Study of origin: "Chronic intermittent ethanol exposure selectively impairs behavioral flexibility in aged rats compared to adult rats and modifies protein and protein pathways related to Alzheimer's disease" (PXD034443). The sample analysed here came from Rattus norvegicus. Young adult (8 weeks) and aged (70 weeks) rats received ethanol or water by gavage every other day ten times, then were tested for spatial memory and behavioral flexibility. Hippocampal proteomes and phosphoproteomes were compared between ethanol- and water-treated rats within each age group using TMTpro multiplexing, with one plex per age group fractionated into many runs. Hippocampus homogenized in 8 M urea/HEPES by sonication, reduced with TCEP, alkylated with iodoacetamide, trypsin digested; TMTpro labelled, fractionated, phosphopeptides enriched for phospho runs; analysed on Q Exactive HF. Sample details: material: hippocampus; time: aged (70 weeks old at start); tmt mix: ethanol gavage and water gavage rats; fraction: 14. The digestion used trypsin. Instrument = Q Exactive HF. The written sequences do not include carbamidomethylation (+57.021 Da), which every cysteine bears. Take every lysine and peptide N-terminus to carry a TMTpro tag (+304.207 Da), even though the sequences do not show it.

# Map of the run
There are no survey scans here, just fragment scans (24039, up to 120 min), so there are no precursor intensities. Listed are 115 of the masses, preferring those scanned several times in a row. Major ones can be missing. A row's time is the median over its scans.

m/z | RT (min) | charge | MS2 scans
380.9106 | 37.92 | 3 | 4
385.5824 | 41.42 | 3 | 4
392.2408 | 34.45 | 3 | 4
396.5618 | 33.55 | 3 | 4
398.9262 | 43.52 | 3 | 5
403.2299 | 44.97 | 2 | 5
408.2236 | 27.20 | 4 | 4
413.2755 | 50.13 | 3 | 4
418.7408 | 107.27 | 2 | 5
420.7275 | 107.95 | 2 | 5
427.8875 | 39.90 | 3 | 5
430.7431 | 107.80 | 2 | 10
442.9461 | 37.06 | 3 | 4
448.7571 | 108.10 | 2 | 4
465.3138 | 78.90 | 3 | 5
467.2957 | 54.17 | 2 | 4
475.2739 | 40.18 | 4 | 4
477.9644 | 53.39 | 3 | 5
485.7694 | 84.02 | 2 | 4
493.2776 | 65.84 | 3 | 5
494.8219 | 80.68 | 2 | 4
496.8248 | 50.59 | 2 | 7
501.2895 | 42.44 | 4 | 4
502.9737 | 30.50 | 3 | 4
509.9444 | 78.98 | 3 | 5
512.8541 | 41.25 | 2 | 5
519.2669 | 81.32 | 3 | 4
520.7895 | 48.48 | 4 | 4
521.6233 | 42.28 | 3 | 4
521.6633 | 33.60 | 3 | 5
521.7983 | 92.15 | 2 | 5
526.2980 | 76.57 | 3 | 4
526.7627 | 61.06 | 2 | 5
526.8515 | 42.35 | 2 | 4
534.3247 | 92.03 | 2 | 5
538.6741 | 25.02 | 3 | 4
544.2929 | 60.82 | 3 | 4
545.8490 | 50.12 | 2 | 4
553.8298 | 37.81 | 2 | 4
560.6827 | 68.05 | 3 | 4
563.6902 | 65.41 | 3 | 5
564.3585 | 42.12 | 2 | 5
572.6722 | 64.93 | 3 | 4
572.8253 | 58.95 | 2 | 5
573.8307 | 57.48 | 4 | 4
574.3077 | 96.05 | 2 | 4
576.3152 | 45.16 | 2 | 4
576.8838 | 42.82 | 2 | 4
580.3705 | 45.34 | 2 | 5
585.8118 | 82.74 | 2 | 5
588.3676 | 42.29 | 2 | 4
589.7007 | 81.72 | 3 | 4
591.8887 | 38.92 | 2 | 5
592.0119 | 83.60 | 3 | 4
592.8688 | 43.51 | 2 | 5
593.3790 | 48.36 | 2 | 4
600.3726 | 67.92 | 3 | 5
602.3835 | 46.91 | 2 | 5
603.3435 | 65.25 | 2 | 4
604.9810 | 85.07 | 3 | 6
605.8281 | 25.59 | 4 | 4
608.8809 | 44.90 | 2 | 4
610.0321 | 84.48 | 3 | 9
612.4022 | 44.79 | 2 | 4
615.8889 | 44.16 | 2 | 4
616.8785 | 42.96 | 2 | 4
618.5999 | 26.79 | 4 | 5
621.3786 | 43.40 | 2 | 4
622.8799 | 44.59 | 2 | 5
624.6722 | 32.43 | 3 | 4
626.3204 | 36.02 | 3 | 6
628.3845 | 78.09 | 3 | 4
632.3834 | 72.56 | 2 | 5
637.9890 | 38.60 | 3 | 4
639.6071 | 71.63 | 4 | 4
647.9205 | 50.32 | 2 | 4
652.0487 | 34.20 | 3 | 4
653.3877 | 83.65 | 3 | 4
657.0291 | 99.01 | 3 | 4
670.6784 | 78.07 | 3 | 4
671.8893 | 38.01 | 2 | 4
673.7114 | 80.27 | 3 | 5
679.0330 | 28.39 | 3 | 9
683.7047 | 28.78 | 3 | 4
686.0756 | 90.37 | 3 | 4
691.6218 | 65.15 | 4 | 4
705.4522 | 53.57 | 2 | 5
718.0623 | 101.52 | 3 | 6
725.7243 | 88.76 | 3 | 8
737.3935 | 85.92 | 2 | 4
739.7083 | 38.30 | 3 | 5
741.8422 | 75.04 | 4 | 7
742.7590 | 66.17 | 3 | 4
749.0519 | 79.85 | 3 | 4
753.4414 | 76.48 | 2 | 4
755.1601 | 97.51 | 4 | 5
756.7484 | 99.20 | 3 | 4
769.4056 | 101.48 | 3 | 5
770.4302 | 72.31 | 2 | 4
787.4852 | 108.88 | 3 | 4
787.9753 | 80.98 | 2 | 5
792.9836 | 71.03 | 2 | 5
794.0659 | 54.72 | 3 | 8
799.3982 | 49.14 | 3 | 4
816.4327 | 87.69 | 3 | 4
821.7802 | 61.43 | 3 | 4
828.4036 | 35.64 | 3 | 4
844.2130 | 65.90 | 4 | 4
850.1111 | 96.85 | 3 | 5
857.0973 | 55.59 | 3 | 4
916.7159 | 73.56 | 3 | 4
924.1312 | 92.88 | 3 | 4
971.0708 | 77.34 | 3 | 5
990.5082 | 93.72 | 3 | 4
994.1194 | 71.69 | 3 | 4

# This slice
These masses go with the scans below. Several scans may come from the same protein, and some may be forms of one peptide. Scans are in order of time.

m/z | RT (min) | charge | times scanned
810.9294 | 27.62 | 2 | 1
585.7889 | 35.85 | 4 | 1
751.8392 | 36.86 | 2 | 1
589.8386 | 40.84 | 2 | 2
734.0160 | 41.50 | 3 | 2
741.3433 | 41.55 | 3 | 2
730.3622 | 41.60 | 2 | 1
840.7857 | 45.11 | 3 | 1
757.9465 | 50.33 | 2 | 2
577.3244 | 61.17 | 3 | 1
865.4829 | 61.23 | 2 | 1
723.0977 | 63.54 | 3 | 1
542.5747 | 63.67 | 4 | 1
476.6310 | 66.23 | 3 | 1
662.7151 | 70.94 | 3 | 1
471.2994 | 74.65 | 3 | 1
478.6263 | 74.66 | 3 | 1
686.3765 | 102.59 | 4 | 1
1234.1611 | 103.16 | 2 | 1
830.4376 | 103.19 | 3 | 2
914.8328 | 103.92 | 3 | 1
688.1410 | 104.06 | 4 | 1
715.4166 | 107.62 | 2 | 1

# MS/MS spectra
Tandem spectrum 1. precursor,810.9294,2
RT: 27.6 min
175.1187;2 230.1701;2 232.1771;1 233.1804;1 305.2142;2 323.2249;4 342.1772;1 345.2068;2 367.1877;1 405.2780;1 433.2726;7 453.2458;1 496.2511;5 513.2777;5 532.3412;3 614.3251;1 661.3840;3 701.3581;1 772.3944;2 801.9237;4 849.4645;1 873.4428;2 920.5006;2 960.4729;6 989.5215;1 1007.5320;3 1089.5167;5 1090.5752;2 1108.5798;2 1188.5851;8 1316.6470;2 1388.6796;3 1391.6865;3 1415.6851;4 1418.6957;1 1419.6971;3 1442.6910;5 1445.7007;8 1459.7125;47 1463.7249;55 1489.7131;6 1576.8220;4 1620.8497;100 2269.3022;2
Leading candidate: QVESTASTPGPSR
Reliability: 0.99
Also possible: none close
Explained peaks:
175.1187 y1
513.2777 y5
614.3251 y6
701.3581 y7
772.3944 y8
873.4428 y9
960.4729 y10
1089.5167 y11
1188.5851 y12
433.2726 b1
532.3412 b2
661.3840 b3
849.4645 b5
920.5006 b6
1007.5320 b7
1108.5798 b8
342.1772 y3-NH3
496.2511 y5-NH3
989.5215 b7-H2O
1090.5752 b8-H2O
405.2780 a1
801.9237 precursor-H2O²⁺
1620.8497 precursor
305.2142 whole tag

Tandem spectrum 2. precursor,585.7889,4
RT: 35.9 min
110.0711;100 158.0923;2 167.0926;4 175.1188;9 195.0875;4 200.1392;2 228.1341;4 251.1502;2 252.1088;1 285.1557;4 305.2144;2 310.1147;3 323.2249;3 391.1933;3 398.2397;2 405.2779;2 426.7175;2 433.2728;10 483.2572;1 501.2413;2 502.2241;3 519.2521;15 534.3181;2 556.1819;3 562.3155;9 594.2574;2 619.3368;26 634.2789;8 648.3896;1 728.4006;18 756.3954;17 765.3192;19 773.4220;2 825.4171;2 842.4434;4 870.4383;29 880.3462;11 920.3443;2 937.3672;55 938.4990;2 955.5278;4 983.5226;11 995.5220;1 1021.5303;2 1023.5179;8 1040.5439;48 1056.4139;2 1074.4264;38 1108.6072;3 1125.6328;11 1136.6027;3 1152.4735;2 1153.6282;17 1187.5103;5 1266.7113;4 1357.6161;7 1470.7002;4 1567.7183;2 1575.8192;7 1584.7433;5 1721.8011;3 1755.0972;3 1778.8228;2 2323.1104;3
Leading candidate: QEGHNLGLLHGDMDQSER
Reliability: 0.99
Also possible: none close
Explained peaks:
175.1188 y1
391.1933 y3
519.2521 y4
634.2789 y5
765.3192 y6
880.3462 y7
937.3672 y8
1074.4264 y9
1187.5103 y10
594.2574 y10²⁺
1357.6161 y12
1470.7002 y13
1584.7433 y14
1721.8011 y15
1778.8228 y16
433.2728 b1
562.3155 b2
619.3368 b3
756.3954 b4
870.4383 b5
983.5226 b6
1040.5439 b7
1153.6282 b8
1266.7113 b9
1575.8192 b12
158.0923 y1-NH3
501.2413 y4-H2O
502.2241 y4-NH3
920.3443 y8-NH3
1056.4139 y9-H2O
1567.7183 y14-NH3
426.7175 b5-H2O²⁺
483.2572 b6-H2O²⁺
1023.5179 b7-NH3
1136.6027 b8-NH3
405.2779 a1
534.3181 a2
728.4006 a4
842.4434 a5
955.5278 a6
1125.6328 a8
167.0926 GH-CO internal
195.0875 GH internal
200.1392 NL-CO internal
228.1341 NL internal
251.1502 LH internal
252.1088 HN internal
285.1557 NLG internal
310.1147 HGD internal
398.2397 NLGL internal
110.0711 imm H
305.2144 whole tag

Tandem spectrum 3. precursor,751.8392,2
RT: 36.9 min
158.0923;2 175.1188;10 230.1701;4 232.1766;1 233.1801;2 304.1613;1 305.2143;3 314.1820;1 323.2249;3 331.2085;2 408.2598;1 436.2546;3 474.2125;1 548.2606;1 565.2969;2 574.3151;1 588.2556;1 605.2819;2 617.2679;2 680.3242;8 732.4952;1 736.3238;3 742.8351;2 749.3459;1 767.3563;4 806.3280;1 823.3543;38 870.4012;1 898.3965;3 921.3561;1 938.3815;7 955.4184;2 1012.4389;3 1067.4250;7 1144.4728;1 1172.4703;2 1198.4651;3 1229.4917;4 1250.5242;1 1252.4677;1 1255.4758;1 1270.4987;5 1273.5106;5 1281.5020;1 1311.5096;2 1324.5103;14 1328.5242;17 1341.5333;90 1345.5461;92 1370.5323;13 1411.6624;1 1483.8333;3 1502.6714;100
Leading candidate: MEDSMGGCGVR
Reliability: 0.99
Also possible: none close
Explained peaks:
175.1188 y1
331.2085 y3
548.2606 y5
605.2819 y6
736.3238 y7
823.3543 y8
938.3815 y9
1067.4250 y10
436.2546 b1
565.2969 b2
680.3242 b3
767.3563 b4
898.3965 b5
955.4184 b6
1012.4389 b7
1172.4703 b8
1229.4917 b9
158.0923 y1-NH3
314.1820 y3-NH3
474.2125 y4-NH3
588.2556 y6-NH3
806.3280 y8-NH3
921.3561 y9-NH3
749.3459 b4-H2O
408.2598 a1
870.4012 a5
1144.4728 a8
742.8351 precursor-H2O²⁺
1502.6714 precursor
305.2143 whole tag

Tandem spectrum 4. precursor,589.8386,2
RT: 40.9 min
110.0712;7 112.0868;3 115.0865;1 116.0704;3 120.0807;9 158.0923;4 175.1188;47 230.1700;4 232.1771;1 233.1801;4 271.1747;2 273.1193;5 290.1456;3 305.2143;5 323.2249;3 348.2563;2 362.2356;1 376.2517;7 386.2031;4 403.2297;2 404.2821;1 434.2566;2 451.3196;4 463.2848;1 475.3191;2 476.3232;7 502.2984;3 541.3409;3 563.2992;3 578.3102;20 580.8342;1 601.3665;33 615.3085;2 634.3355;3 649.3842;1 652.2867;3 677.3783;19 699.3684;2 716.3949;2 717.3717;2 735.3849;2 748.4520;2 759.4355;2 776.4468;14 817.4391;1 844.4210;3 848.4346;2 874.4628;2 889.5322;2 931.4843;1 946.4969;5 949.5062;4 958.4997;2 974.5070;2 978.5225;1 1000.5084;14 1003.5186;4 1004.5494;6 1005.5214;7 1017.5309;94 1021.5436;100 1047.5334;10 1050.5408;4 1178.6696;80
Leading candidate: GTDVVLDR
Reliability: 0.99
Also possible: none close
Explained peaks:
175.1188 y1
290.1456 y2
403.2297 y3
502.2984 y4
601.3665 y5
716.3949 y6
817.4391 y7
362.2356 b1
463.2848 b2
578.3102 b3
677.3783 b4
776.4468 b5
889.5322 b6
1004.5494 b7
158.0923 y1-NH3
273.1193 y2-NH3
386.2031 y3-NH3
699.3684 y6-NH3
649.3842 a4
748.4520 a5
580.8342 precursor-H2O²⁺
1178.6696 precursor
112.0868 imm R-NH3
305.2143 whole tag

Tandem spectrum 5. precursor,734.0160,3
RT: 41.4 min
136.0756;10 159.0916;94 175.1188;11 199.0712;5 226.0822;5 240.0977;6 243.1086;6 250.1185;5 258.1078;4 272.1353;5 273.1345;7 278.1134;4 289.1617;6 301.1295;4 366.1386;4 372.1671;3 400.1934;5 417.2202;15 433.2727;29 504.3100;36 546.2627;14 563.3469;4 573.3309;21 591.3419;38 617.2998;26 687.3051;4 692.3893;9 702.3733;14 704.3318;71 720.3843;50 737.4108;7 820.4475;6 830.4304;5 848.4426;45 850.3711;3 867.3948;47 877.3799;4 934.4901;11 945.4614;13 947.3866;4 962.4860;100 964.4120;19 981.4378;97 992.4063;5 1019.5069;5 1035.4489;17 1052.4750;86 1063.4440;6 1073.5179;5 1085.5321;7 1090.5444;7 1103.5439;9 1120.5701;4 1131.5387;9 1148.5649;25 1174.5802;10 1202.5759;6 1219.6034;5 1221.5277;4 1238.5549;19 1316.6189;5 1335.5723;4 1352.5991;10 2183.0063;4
Leading candidate: QASEQNWANYSAEQNR
Reliability: 0.99
Also possible: none close
Explained peaks:
175.1188 y1
289.1617 y2
417.2202 y3
546.2627 y4
617.2998 y5
704.3318 y6
867.3948 y7
981.4378 y8
1052.4750 y9
1238.5549 y10
1352.5991 y11
433.2727 b1
504.3100 b2
591.3419 b3
720.3843 b4
848.4426 b5
962.4860 b6
1148.5649 b7
1219.6034 b8
272.1353 y2-NH3
400.1934 y3-NH3
687.3051 y6-NH3
850.3711 y7-NH3
964.4120 y8-NH3
1035.4489 y9-NH3
1221.5277 y10-NH3
1335.5723 y11-NH3
573.3309 b3-H2O
702.3733 b4-H2O
830.4304 b5-H2O
945.4614 b6-NH3
1131.5387 b7-NH3
1202.5759 b8-NH3
1316.6189 b9-NH3
563.3469 a3
692.3893 a4
820.4475 a5
934.4901 a6
1120.5701 a7
240.0977 EQ-H2O internal
243.1086 QN internal
250.1185 NY-CO internal
258.1078 EQ internal
273.1345 NW-CO internal
278.1134 NY internal
301.1295 NW internal
372.1671 NWA internal
136.0756 imm Y
159.0916 imm W

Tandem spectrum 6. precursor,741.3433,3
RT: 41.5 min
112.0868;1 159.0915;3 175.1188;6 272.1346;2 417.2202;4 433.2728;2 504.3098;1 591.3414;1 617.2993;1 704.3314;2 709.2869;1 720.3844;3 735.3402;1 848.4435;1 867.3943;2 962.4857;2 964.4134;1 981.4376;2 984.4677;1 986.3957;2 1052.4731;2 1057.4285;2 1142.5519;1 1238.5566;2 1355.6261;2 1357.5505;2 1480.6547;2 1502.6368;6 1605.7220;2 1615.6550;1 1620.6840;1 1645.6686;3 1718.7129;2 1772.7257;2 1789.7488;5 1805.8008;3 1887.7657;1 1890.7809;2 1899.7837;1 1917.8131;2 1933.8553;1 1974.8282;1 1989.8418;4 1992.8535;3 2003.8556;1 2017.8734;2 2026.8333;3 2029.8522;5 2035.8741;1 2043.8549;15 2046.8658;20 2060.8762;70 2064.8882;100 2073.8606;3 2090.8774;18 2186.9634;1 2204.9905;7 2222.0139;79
Leading candidate: unknown

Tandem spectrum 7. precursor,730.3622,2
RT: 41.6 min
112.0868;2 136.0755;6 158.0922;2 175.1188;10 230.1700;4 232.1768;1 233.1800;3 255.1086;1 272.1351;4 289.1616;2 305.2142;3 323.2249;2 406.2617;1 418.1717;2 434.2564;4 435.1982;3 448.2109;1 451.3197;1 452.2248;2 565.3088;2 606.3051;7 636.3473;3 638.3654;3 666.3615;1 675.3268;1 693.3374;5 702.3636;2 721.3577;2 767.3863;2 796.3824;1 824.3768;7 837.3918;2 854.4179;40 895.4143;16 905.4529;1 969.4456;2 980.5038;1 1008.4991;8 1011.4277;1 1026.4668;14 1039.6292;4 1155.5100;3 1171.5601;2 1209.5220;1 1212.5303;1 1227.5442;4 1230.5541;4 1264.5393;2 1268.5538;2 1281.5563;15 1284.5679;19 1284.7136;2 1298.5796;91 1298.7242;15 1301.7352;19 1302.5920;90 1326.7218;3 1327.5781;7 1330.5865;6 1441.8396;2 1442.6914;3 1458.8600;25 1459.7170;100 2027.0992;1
Leading candidate: EGDSMALYNR
Reliability: 0.99
Also possible: none close
Explained peaks:
175.1188 y1
289.1616 y2
452.2248 y3
565.3088 y4
636.3473 y5
767.3863 y6
854.4179 y7
969.4456 y8
1026.4668 y9
434.2564 b1
606.3051 b3
693.3374 b4
824.3768 b5
895.4143 b6
1008.4991 b7
1171.5601 b8
158.0922 y1-NH3
272.1351 y2-NH3
435.1982 y3-NH3
837.3918 y7-NH3
675.3268 b4-H2O
406.2617 a1
796.3824 a5
980.5038 a7
721.3577 precursor-H2O²⁺
1459.7170 precursor
112.0868 imm R-NH3
136.0755 imm Y
305.2142 whole tag

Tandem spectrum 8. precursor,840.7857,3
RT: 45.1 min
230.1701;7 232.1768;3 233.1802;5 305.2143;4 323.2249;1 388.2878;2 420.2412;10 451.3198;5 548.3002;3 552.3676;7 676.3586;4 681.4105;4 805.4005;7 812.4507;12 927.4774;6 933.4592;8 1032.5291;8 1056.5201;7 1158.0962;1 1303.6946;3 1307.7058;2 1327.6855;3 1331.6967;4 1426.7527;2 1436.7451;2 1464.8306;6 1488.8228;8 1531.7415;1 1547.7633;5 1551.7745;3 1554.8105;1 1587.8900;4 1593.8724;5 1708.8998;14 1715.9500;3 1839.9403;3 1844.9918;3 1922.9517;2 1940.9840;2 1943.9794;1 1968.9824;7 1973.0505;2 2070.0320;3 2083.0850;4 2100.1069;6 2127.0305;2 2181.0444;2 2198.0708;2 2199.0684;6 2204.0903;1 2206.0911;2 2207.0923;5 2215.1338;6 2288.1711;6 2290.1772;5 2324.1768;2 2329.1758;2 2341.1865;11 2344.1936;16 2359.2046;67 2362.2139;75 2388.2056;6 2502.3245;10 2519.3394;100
Leading candidate: DQQEQVKEDMETK
Reliability: 0.99
Also possible: none close
Explained peaks:
451.3198 y1
552.3676 y2
681.4105 y3
812.4507 y4
927.4774 y5
1056.5201 y6
1488.8228 y7
1587.8900 y8
1715.9500 y9
1844.9918 y10
1973.0505 y11
420.2412 b1
548.3002 b2
676.3586 b3
805.4005 b4
933.4592 b5
1032.5291 b6
1464.8306 b7
1593.8724 b8
1708.8998 b9
1839.9403 b10
1968.9824 b11
2070.0320 b12
2083.0850 y12-H2O
1940.9840 a11
305.2143 whole tag

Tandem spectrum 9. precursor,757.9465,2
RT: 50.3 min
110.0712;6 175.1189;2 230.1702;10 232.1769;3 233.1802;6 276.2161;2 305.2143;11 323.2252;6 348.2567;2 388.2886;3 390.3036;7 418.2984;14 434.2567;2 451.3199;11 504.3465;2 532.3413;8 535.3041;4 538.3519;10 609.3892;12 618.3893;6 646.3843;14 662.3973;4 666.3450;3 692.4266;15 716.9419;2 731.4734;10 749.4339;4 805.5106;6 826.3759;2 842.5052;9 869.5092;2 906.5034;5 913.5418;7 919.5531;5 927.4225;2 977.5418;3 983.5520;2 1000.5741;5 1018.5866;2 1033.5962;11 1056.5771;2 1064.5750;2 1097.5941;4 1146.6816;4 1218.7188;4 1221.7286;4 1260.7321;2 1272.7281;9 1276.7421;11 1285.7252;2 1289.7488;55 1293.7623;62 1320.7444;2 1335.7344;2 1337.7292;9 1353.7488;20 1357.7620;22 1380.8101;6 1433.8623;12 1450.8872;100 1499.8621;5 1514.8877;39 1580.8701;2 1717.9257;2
Leading candidate: LNNLM[Oxidation]ASK
Reliability: 0.99
Also possible: none close
Explained peaks:
451.3199 y1
538.3519 y2
609.3892 y3
869.5092 y5
983.5520 y6
1097.5941 y7
418.2984 b1
532.3413 b2
646.3843 b3
906.5034 b5
977.5418 b6
1064.5750 b7
692.4266 y4-CH4SO
805.5106 y5-CH4SO
919.5531 y6-CH4SO
1033.5962 y7-CH4SO
842.5052 b5-CH4SO
913.5418 b6-CH4SO
1000.5741 b7-CH4SO
390.3036 a1
504.3465 a2
618.3893 a3
749.4339 precursor-NH3²⁺
1514.8877 precursor
305.2143 whole tag

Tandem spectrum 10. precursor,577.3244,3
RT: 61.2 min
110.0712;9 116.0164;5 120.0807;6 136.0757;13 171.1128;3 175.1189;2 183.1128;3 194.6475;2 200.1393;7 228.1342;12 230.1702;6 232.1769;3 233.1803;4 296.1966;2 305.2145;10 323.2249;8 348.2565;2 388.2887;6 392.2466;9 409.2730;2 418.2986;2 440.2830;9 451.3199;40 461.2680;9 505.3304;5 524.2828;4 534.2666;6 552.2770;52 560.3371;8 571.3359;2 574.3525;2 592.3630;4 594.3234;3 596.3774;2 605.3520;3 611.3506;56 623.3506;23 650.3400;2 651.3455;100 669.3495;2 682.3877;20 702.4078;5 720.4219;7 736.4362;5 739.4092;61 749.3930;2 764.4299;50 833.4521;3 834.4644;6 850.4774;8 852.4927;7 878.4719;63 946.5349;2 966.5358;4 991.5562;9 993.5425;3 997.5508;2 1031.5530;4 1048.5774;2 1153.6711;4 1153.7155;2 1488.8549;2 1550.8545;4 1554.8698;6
Leading candidate: SCVLNIGACK
Reliability: 0.99
Also possible: none close
Explained peaks:
451.3199 y1
611.3506 y2
682.3877 y3
739.4092 y4
852.4927 y5
966.5358 y6
392.2466 b1
552.2770 b2
651.3455 b3
764.4299 b4
878.4719 b5
991.5562 b6
1048.5774 b7
594.3234 y2-NH3
534.2666 b2-H2O
1031.5530 b7-NH3
524.2828 a2
623.3506 a3
736.4362 a4
850.4774 a5
171.1128 IG internal
200.1393 LN-CO internal
228.1342 LN internal
305.2145 whole tag

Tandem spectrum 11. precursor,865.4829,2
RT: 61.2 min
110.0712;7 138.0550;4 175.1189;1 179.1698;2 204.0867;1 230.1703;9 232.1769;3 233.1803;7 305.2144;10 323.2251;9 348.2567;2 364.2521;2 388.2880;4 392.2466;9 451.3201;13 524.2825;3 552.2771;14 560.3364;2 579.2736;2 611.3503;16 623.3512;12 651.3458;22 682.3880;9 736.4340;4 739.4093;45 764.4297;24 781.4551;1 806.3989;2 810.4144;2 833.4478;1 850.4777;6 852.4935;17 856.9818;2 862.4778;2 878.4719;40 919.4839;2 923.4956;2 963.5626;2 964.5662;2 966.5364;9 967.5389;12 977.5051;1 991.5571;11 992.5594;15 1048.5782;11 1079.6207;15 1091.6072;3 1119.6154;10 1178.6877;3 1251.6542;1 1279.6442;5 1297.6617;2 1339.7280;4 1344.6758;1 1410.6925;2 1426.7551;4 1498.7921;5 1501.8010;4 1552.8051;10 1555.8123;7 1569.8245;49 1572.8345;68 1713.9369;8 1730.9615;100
Same neutral mass as scan 10, in a different charge state and at about the same time. Recurring here: scan 10's b6, b7, y1, y2, y3, y4, y5 and y6.
Leading candidate: SCVLNIGACK
Reliability: 0.99
Also possible: none close
Explained peaks:
451.3201 y1
611.3503 y2
682.3880 y3
739.4093 y4
852.4935 y5
966.5364 y6
1079.6207 y7
1178.6877 y8
392.2466 b1
552.2771 b2
651.3458 b3
764.4297 b4
878.4719 b5
991.5571 b6
1048.5782 b7
1119.6154 b8
1279.6442 b9
364.2521 a1
524.2825 a2
623.3512 a3
736.4340 a4
850.4777 a5
963.5626 a6
1251.6542 a9
305.2144 whole tag

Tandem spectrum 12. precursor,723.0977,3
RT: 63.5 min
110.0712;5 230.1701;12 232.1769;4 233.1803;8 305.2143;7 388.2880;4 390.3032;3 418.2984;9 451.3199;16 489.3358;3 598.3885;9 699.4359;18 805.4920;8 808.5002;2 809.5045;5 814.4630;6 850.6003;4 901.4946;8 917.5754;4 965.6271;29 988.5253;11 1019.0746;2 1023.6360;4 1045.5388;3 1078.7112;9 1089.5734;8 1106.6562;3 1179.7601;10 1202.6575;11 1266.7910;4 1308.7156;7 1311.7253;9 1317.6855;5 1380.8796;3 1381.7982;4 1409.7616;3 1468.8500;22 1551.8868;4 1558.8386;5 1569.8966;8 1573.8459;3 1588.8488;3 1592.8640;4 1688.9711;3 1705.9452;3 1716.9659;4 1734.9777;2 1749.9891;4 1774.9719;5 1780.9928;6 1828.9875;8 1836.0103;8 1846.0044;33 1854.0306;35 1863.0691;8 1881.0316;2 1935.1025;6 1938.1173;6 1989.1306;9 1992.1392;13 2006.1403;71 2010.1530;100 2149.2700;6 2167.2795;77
Leading candidate: LKDLTSSDTFK
Reliability: 0.99
Also possible: none close
Explained peaks:
451.3199 y1
598.3885 y2
699.4359 y3
814.4630 y4
901.4946 y5
988.5253 y6
1089.5734 y7
1202.6575 y8
1317.6855 y9
1749.9891 y10
418.2984 b1
850.6003 b2
965.6271 b3
1078.7112 b4
1179.7601 b5
1266.7910 b6
1468.8500 b8
1569.8966 b9
1716.9659 b10
1551.8868 b9-H2O
390.3032 a1
1688.9711 a10
2167.2795 precursor
305.2143 whole tag

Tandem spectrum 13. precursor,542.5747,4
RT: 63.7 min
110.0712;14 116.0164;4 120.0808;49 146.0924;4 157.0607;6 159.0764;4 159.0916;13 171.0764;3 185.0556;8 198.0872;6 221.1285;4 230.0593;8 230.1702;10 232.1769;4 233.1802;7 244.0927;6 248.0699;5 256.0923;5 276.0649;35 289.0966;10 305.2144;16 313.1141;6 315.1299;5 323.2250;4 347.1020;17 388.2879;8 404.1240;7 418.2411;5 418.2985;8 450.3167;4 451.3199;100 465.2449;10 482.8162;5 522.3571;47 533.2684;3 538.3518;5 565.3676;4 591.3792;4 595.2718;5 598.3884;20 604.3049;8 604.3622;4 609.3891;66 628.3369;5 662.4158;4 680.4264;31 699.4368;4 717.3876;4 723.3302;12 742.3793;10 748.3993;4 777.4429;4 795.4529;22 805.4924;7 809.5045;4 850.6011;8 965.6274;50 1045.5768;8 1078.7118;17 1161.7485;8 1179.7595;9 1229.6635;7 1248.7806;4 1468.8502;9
The same neutral mass as scan 12, in a different charge state and at about the same time. Recurring here: scan 12's b2, b3, b4, b5, b8, y1, y2 and y3.
Leading candidate: LKDLTSSDTFK
Reliability: 0.99
Also possible: none close
Explained peaks:
451.3199 y1
598.3884 y2
699.4368 y3
418.2985 b1
850.6011 b2
965.6274 b3
1078.7118 b4
1179.7595 b5
1468.8502 b8
1161.7485 b5-H2O
1248.7806 b6-H2O
120.0808 imm F
305.2144 whole tag

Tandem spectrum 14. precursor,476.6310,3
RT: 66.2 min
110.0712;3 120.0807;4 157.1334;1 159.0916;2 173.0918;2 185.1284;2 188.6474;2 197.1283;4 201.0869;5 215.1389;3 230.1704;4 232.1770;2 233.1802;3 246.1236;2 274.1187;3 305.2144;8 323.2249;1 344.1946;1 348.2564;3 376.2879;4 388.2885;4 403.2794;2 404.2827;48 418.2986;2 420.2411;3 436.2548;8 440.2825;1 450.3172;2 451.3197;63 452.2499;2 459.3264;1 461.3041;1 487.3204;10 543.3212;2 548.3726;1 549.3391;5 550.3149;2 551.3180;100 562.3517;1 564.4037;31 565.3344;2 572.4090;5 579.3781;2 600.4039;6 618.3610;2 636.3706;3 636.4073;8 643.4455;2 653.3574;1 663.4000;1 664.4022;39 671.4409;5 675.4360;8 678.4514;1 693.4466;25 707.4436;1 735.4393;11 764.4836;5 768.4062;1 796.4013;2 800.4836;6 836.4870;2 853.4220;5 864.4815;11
Leading candidate: VM[Oxidation]LAELK
Reliability: 0.99
Also possible: none close
Explained peaks:
451.3197 y1
564.4037 y2
693.4466 y3
764.4836 y4
404.2827 b1
551.3180 b2
664.4022 b3
735.4393 b4
864.4815 b5
675.4360 y3-H2O
487.3204 b2-CH4SO
600.4039 b3-CH4SO
671.4409 b4-CH4SO
800.4836 b5-CH4SO
376.2879 a1
636.4073 a3
707.4436 a4
836.4870 a5
157.1334 LA-CO internal
173.0918 AE-CO internal
185.1284 LA internal
201.0869 AE internal
305.2144 whole tag

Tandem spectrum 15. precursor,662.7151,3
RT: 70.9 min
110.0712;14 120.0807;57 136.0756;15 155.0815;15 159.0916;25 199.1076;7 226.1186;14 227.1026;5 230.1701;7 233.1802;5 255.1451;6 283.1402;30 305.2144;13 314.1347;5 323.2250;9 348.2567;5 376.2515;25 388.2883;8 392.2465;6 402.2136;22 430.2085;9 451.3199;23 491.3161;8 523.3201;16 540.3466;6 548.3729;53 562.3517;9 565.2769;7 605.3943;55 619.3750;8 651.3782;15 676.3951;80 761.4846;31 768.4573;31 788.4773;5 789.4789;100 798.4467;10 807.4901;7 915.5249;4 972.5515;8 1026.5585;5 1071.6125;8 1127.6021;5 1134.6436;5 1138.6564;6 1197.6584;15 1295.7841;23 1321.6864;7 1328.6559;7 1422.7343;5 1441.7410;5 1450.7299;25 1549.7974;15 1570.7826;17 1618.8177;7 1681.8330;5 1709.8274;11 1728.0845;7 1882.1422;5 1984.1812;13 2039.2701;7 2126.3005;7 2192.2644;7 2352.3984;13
Leading candidate: SVAGGIPGAGFYGPK
Reliability: 0.99
Also possible: none close
Explained peaks:
451.3199 y1
548.3729 y2
605.3943 y3
768.4573 y4
915.5249 y5
972.5515 y6
1197.6584 y9
392.2465 b1
491.3161 b2
562.3517 b3
619.3750 b4
676.3951 b5
789.4789 b6
1071.6125 b10
1026.5585 y7-NH3
761.4846 a6
155.0815 PG internal
226.1186 PGA internal
283.1402 PGAG internal
430.2085 PGAGF internal
120.0807 imm F
136.0756 imm Y
305.2144 whole tag

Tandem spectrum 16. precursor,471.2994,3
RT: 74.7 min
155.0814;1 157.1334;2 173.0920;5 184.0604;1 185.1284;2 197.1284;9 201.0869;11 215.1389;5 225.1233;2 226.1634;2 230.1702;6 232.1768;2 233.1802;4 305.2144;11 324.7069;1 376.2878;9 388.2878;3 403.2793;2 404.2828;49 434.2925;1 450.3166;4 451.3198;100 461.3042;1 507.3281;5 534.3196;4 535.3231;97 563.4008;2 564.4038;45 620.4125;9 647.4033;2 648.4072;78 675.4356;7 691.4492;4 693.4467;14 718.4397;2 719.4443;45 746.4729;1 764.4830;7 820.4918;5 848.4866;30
Against scan 14, this peptide measures about 15.99 Da lighter. The peaks in common include that scan's b1, y1, y2, y3 and y4. Shifted by that mass: scan 14's b2 to 535.3231, b3 to 648.4072, b4 to 719.4443, b5 to 848.4866.
Leading candidate: VMLAELK
Reliability: 0.99
Also possible: none close
Explained peaks:
451.3198 y1
226.1634 y1²⁺
564.4038 y2
693.4467 y3
764.4830 y4
404.2828 b1
535.3231 b2
648.4072 b3
719.4443 b4
848.4866 b5
434.2925 y1-NH3
675.4356 y3-H2O
746.4729 y4-H2O
376.2878 a1
507.3281 a2
620.4125 a3
691.4492 a4
820.4918 a5
157.1334 LA-CO internal
173.0920 AE-CO internal
185.1284 LA internal
201.0869 AE internal
305.2144 whole tag

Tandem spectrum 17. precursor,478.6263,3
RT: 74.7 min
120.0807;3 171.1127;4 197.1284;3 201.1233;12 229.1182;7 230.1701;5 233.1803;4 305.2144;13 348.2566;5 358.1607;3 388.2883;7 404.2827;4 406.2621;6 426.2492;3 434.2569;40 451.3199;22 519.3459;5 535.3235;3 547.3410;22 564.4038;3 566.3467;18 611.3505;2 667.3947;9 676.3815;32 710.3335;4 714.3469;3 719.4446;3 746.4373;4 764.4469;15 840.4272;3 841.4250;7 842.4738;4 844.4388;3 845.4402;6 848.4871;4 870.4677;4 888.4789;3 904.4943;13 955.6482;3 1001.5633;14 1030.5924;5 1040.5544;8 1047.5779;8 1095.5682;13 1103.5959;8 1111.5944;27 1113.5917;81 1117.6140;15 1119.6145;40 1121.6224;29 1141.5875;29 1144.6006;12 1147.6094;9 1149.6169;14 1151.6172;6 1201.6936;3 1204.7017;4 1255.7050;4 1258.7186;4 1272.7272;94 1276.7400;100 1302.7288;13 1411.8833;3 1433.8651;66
Leading candidate: VMLAELK with a sodium ion in place of a proton (+21.982 Da) (unlocalised)
Reliability: 0.40
Also possible: none close
Explained peaks:
451.3199 y1
564.4038 y2
1030.5924 y6
404.2827 b1
535.3235 b2
719.4446 b4
870.4677 b5
842.4738 a5
1433.8651 precursor
305.2144 whole tag

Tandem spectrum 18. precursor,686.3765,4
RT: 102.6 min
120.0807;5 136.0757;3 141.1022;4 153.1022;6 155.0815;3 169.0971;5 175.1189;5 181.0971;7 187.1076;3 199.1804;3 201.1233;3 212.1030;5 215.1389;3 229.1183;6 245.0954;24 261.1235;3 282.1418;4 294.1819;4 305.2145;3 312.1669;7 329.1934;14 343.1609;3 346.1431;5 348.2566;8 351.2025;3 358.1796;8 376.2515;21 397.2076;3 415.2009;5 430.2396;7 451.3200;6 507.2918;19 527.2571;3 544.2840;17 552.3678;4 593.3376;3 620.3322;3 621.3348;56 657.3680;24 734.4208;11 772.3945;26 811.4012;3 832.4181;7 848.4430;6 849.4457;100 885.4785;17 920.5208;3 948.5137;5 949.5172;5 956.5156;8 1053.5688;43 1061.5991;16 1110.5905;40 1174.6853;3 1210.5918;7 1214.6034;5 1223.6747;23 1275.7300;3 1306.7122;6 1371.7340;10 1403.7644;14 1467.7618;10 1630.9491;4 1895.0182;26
Leading candidate: AMNLDVLLTPM[Oxidation]LGPALDLNTPGR
Reliability: 0.99
Also possible: none close
Explained peaks:
175.1189 y1
329.1934 y3
430.2396 y4
544.2840 y5
657.3680 y6
772.3945 y7
885.4785 y8
956.5156 y9
1053.5688 y10
1110.5905 y11
1223.6747 y12
1467.7618 y14
376.2515 b1
507.2918 b2
621.3348 b3
734.4208 b4
849.4457 b5
948.5137 b6
1061.5991 b7
1174.6853 b8
1275.7300 b9
312.1669 y3-NH3
527.2571 y5-NH3
1306.7122 y13-CH4SO
1403.7644 y14-CH4SO
832.4181 b5-NH3
348.2566 a1
593.3376 a3
920.5208 a6
141.1022 PA-CO internal
155.0815 GP internal
169.0971 PA internal
201.1233 LD-CO internal
215.1389 LT internal
229.1183 LD internal
245.0954 PM[Oxidation] internal
343.1609 NLD internal
346.1431 TPM[Oxidation] internal
358.1796 PM[Oxidation]L internal
397.2076 PALD internal
415.2009 PM[Oxidation]LG internal
305.2145 whole tag
949.5172 b6 isotope

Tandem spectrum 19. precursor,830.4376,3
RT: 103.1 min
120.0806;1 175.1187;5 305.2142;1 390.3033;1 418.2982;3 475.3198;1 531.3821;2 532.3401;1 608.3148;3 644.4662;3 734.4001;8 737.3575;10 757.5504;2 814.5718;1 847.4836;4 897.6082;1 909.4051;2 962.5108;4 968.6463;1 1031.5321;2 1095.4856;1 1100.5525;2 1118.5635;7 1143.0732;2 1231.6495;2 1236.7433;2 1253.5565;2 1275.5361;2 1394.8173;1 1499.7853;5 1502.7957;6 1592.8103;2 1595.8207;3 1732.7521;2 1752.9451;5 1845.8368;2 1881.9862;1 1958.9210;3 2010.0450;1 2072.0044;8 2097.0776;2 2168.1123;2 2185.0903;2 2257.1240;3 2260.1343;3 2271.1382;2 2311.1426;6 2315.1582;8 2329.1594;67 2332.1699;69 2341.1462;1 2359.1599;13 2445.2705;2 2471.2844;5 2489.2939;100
Leading candidate: ILLLGTAVESAWGDEQSAFR, carrying a sodium ion in place of a proton (+21.982 Da) at an undetermined site
Reliability: 0.90
Also possible: none close
Explained peaks:
175.1187 y1
608.3148 y5
737.3575 y6
909.4051 y8
1095.4856 y9
1253.5565 y11
1732.7521 y16
1845.8368 y17
1958.9210 y18
2072.0044 y19
418.2982 b1
531.3821 b2
644.4662 b3
757.5504 b4
814.5718 b5
1236.7433 b9
1394.8173 b11
1752.9451 b14
1881.9862 b15
2010.0450 b16
2097.0776 b17
2168.1123 b18
897.6082 b6-H2O
968.6463 b7-H2O
390.3033 a1
2489.2939 precursor
120.0806 imm F
305.2142 whole tag

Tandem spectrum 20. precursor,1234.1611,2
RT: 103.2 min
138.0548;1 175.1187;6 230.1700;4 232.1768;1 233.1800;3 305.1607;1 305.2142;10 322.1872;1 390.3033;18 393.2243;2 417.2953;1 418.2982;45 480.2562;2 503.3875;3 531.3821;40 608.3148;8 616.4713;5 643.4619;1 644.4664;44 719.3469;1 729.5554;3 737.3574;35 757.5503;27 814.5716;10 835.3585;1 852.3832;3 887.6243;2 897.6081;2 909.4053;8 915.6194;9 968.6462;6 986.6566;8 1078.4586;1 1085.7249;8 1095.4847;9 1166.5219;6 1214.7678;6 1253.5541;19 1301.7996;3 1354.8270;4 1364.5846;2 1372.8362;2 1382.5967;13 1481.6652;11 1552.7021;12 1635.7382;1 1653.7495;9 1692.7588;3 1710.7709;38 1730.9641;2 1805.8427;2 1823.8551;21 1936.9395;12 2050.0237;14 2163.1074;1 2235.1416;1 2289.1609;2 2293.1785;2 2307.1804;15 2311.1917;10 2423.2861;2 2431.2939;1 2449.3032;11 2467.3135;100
Against scan 19, the neutral mass is about 21.98 Da lighter. The peaks in common include that scan's b4, b5, y1, y5, y6, y8, y9 and y11. Shifted by that mass: that scan's b9 to 1214.7678, b11 to 1372.8362, b14 to 1730.9641, y16 to 1710.7709, y17 to 1823.8551.
Leading candidate: ILLLGTAVESAWGDEQSAFR
Reliability: 0.99
Also possible: none close
Explained peaks:
175.1187 y1
322.1872 y2
393.2243 y3
480.2562 y4
608.3148 y5
737.3574 y6
852.3832 y7
909.4053 y8
1095.4847 y9
1166.5219 y10
1253.5541 y11
1382.5967 y12
1481.6652 y13
1552.7021 y14
1653.7495 y15
1710.7709 y16
1823.8551 y17
1936.9395 y18
2050.0237 y19
418.2982 b1
531.3821 b2
644.4664 b3
757.5503 b4
814.5716 b5
915.6194 b6
986.6566 b7
1085.7249 b8
1214.7678 b9
1301.7996 b10
1372.8362 b11
1730.9641 b14
305.1607 y2-NH3
719.3469 y6-H2O
835.3585 y7-NH3
1078.4586 y9-NH3
1364.5846 y12-H2O
1635.7382 y15-H2O
1692.7588 y16-H2O
1805.8427 y17-H2O
897.6081 b6-H2O
968.6462 b7-H2O
1354.8270 b11-H2O
390.3033 a1
503.3875 a2
616.4713 a3
729.5554 a4
887.6243 a6
2467.3135 precursor
305.2142 whole tag

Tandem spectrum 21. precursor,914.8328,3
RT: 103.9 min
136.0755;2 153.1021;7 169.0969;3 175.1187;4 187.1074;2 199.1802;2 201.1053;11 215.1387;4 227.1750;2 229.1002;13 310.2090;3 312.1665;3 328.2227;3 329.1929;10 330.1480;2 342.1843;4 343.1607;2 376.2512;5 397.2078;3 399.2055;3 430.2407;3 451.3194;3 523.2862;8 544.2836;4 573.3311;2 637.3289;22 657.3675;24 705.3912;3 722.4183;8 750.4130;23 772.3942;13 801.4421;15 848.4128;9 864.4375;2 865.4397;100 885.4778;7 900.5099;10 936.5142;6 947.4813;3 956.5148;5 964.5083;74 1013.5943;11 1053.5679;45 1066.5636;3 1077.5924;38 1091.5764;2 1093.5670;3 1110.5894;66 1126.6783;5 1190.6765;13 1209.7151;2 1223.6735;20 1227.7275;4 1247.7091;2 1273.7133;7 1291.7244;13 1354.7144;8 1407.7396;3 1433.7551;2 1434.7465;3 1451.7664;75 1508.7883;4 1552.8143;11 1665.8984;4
Same neutral mass as scan 18, at another charge. A modification may sit on another residue here, which would move the fragments between the two sites. The peaks in common include scan 18's y5, y6, y7, y8, y9, y10, y11 and y12.
Leading candidate: AM[Oxidation]NLDVLLTPMLGPALDLNTPGR
Reliability: 0.99
Also possible: none close
Explained peaks:
175.1187 y1
329.1929 y3
430.2407 y4
544.2836 y5
657.3675 y6
772.3942 y7
885.4778 y8
956.5148 y9
1053.5679 y10
1110.5894 y11
1223.6735 y12
1354.7144 y13
1451.7664 y14
1552.8143 y15
1665.8984 y16
376.2512 b1
523.2862 b2
637.3289 b3
750.4130 b4
865.4397 b5
964.5083 b6
1077.5924 b7
1190.6765 b8
1291.7244 b9
312.1665 y3-NH3
1093.5670 y11-NH3
1433.7551 y14-H2O
1434.7465 y14-NH3
573.3311 b3-CH4SO
801.4421 b5-CH4SO
848.4128 b5-NH3
900.5099 b6-CH4SO
947.4813 b6-NH3
1013.5943 b7-CH4SO
1126.6783 b8-CH4SO
1227.7275 b9-CH4SO
1273.7133 b9-H2O
722.4183 a4
936.5142 a6
169.0969 PA internal
199.1802 LL-CO internal
201.1053 PM-CO internal
215.1387 LT internal
227.1750 LL internal
229.1002 PM internal
328.2227 LLT internal
330.1480 TPM internal
342.1843 PML internal
343.1607 NLD internal
397.2078 PALD internal
399.2055 PMLG internal

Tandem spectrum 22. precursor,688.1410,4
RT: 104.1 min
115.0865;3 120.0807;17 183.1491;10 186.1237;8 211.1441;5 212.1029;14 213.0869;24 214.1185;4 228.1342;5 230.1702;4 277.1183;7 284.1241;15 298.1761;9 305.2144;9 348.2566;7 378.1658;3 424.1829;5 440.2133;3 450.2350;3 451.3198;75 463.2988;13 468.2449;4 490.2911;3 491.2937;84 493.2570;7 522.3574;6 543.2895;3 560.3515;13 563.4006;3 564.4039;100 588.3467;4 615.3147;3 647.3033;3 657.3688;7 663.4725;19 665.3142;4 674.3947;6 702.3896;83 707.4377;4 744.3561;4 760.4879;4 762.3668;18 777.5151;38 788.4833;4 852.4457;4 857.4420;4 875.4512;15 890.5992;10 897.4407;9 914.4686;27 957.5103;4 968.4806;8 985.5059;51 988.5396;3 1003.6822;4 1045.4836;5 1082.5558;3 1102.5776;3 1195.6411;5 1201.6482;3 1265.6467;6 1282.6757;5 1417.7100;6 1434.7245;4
Leading candidate: WPNPDAPISSTFELINVIK
Reliability: 0.99
Also possible: none close
Explained peaks:
451.3198 y1
564.4039 y2
663.4725 y3
777.5151 y4
890.5992 y5
1003.6822 y6
491.2937 b1
588.3467 b2
702.3896 b3
914.4686 b5
985.5059 b6
1082.5558 b7
1195.6411 b8
1282.6757 b9
760.4879 y4-NH3
897.4407 b5-NH3
968.4806 b6-NH3
1265.6467 b9-NH3
463.2988 a1
560.3515 a2
674.3947 a3
957.5103 a6
183.1491 PI-CO internal
186.1237 NV-CO internal
211.1441 PI internal
212.1029 PN internal
213.0869 PD internal
214.1185 NV internal
228.1342 IN internal
277.1183 FE internal
284.1241 PDA internal
298.1761 PIS internal
378.1658 TFE internal
424.1829 PNPD internal
120.0807 imm F
305.2144 whole tag

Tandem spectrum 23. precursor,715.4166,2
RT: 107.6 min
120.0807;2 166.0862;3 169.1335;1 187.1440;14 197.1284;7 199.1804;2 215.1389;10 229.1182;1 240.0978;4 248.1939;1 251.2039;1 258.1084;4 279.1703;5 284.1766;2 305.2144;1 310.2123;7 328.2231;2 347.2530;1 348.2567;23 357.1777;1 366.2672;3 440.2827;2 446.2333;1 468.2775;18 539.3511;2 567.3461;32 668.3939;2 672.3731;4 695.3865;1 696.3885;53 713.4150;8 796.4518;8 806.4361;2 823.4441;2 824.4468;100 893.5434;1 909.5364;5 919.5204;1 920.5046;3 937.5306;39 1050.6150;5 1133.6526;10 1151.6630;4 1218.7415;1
Leading candidate: YVEQLLTLF
Reliability: 0.99
Also possible: none close
Explained peaks:
166.0862 y1
279.1703 y2
468.2775 b1
567.3461 b2
696.3885 b3
824.4468 b4
937.5306 b5
1050.6150 b6
1151.6630 b7
806.4361 b4-H2O
919.5204 b5-H2O
920.5046 b5-NH3
1133.6526 b7-H2O
440.2827 a1
539.3511 a2
668.3939 a3
796.4518 a4
909.5364 a5
187.1440 LT-CO internal
197.1284 LT-H2O internal
215.1389 LT internal
229.1182 VE internal
240.0978 EQ-H2O internal
258.1084 EQ internal
310.2123 LLT-H2O internal
328.2231 LLT internal
357.1777 VEQ internal
120.0807 imm F
305.2144 whole tag

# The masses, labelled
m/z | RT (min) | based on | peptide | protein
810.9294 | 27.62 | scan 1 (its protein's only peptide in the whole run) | QVESTASTPGPSR | Septin9 (rests on one peptide)
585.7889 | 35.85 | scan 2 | QEGHNLGLLHGDMDQSER | Ddx42
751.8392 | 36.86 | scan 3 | MEDSMGGCGVR | Habp4
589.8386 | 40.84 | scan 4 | GTDVVLDR | Habp4
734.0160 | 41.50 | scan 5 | QASEQNWANYSAEQNR | Gja1
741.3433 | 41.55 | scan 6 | unassigned | -
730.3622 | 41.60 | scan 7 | EGDSMALYNR | Ryr2
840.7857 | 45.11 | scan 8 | DQQEQVKEDMETK | Ryr2 (or a close relative)
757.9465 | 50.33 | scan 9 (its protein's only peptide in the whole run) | LNNLM[Oxidation]ASK | Gabra2 (rests on one peptide)
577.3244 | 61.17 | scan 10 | SCVLNIGACK | Ppid
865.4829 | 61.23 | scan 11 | SCVLNIGACK | Ppid
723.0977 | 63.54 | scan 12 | LKDLTSSDTFK | Ryr2
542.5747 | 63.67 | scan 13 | LKDLTSSDTFK | Ryr2
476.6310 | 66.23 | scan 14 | VM[Oxidation]LAELK | Prkce
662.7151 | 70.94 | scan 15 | SVAGGIPGAGFYGPK | Ryr2
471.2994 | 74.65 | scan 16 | VMLAELK | Prkce
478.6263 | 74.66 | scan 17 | VMLAELK plus a sodium ion in place of a proton (+21.982 Da), site not determined (only a guess) | Prkce, if the peptide is right
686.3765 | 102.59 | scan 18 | AMNLDVLLTPM[Oxidation]LGPALDLNTPGR | Faah
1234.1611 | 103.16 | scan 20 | ILLLGTAVESAWGDEQSAFR | Gja1
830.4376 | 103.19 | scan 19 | ILLLGTAVESAWGDEQSAFR + a sodium ion in place of a proton (+21.982 Da) (site open) | Gja1
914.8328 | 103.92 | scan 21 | AM[Oxidation]NLDVLLTPMLGPALDLNTPGR | Faah
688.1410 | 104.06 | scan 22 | WPNPDAPISSTFELINVIK | Ptprg
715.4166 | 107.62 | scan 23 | YVEQLLTLF | Cul5

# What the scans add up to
- Scans 3 and 4: 2 peptides of Intracellular hyaluronan-binding protein 4 (Habp4, A1L1K8). These scans cover residues 134-141 and 227-237 of its 411 residues.
- Scans 5, 19 and 20: 2 peptides of Gap junction alpha-1 protein (Gja1, P08050). These scans cover residues 34-53 and 304-319 of its 382 residues.
- Scans 7, 8, 12, 13 and 15: 4 peptides of Ryanodine receptor 2 (Ryr2, B0LPN4). These scans cover residues 1310-1324, 2786-2795, 4011-4021 and 4863-4875 of its 4955 residues. 1 of the peptides could also come from a close relative.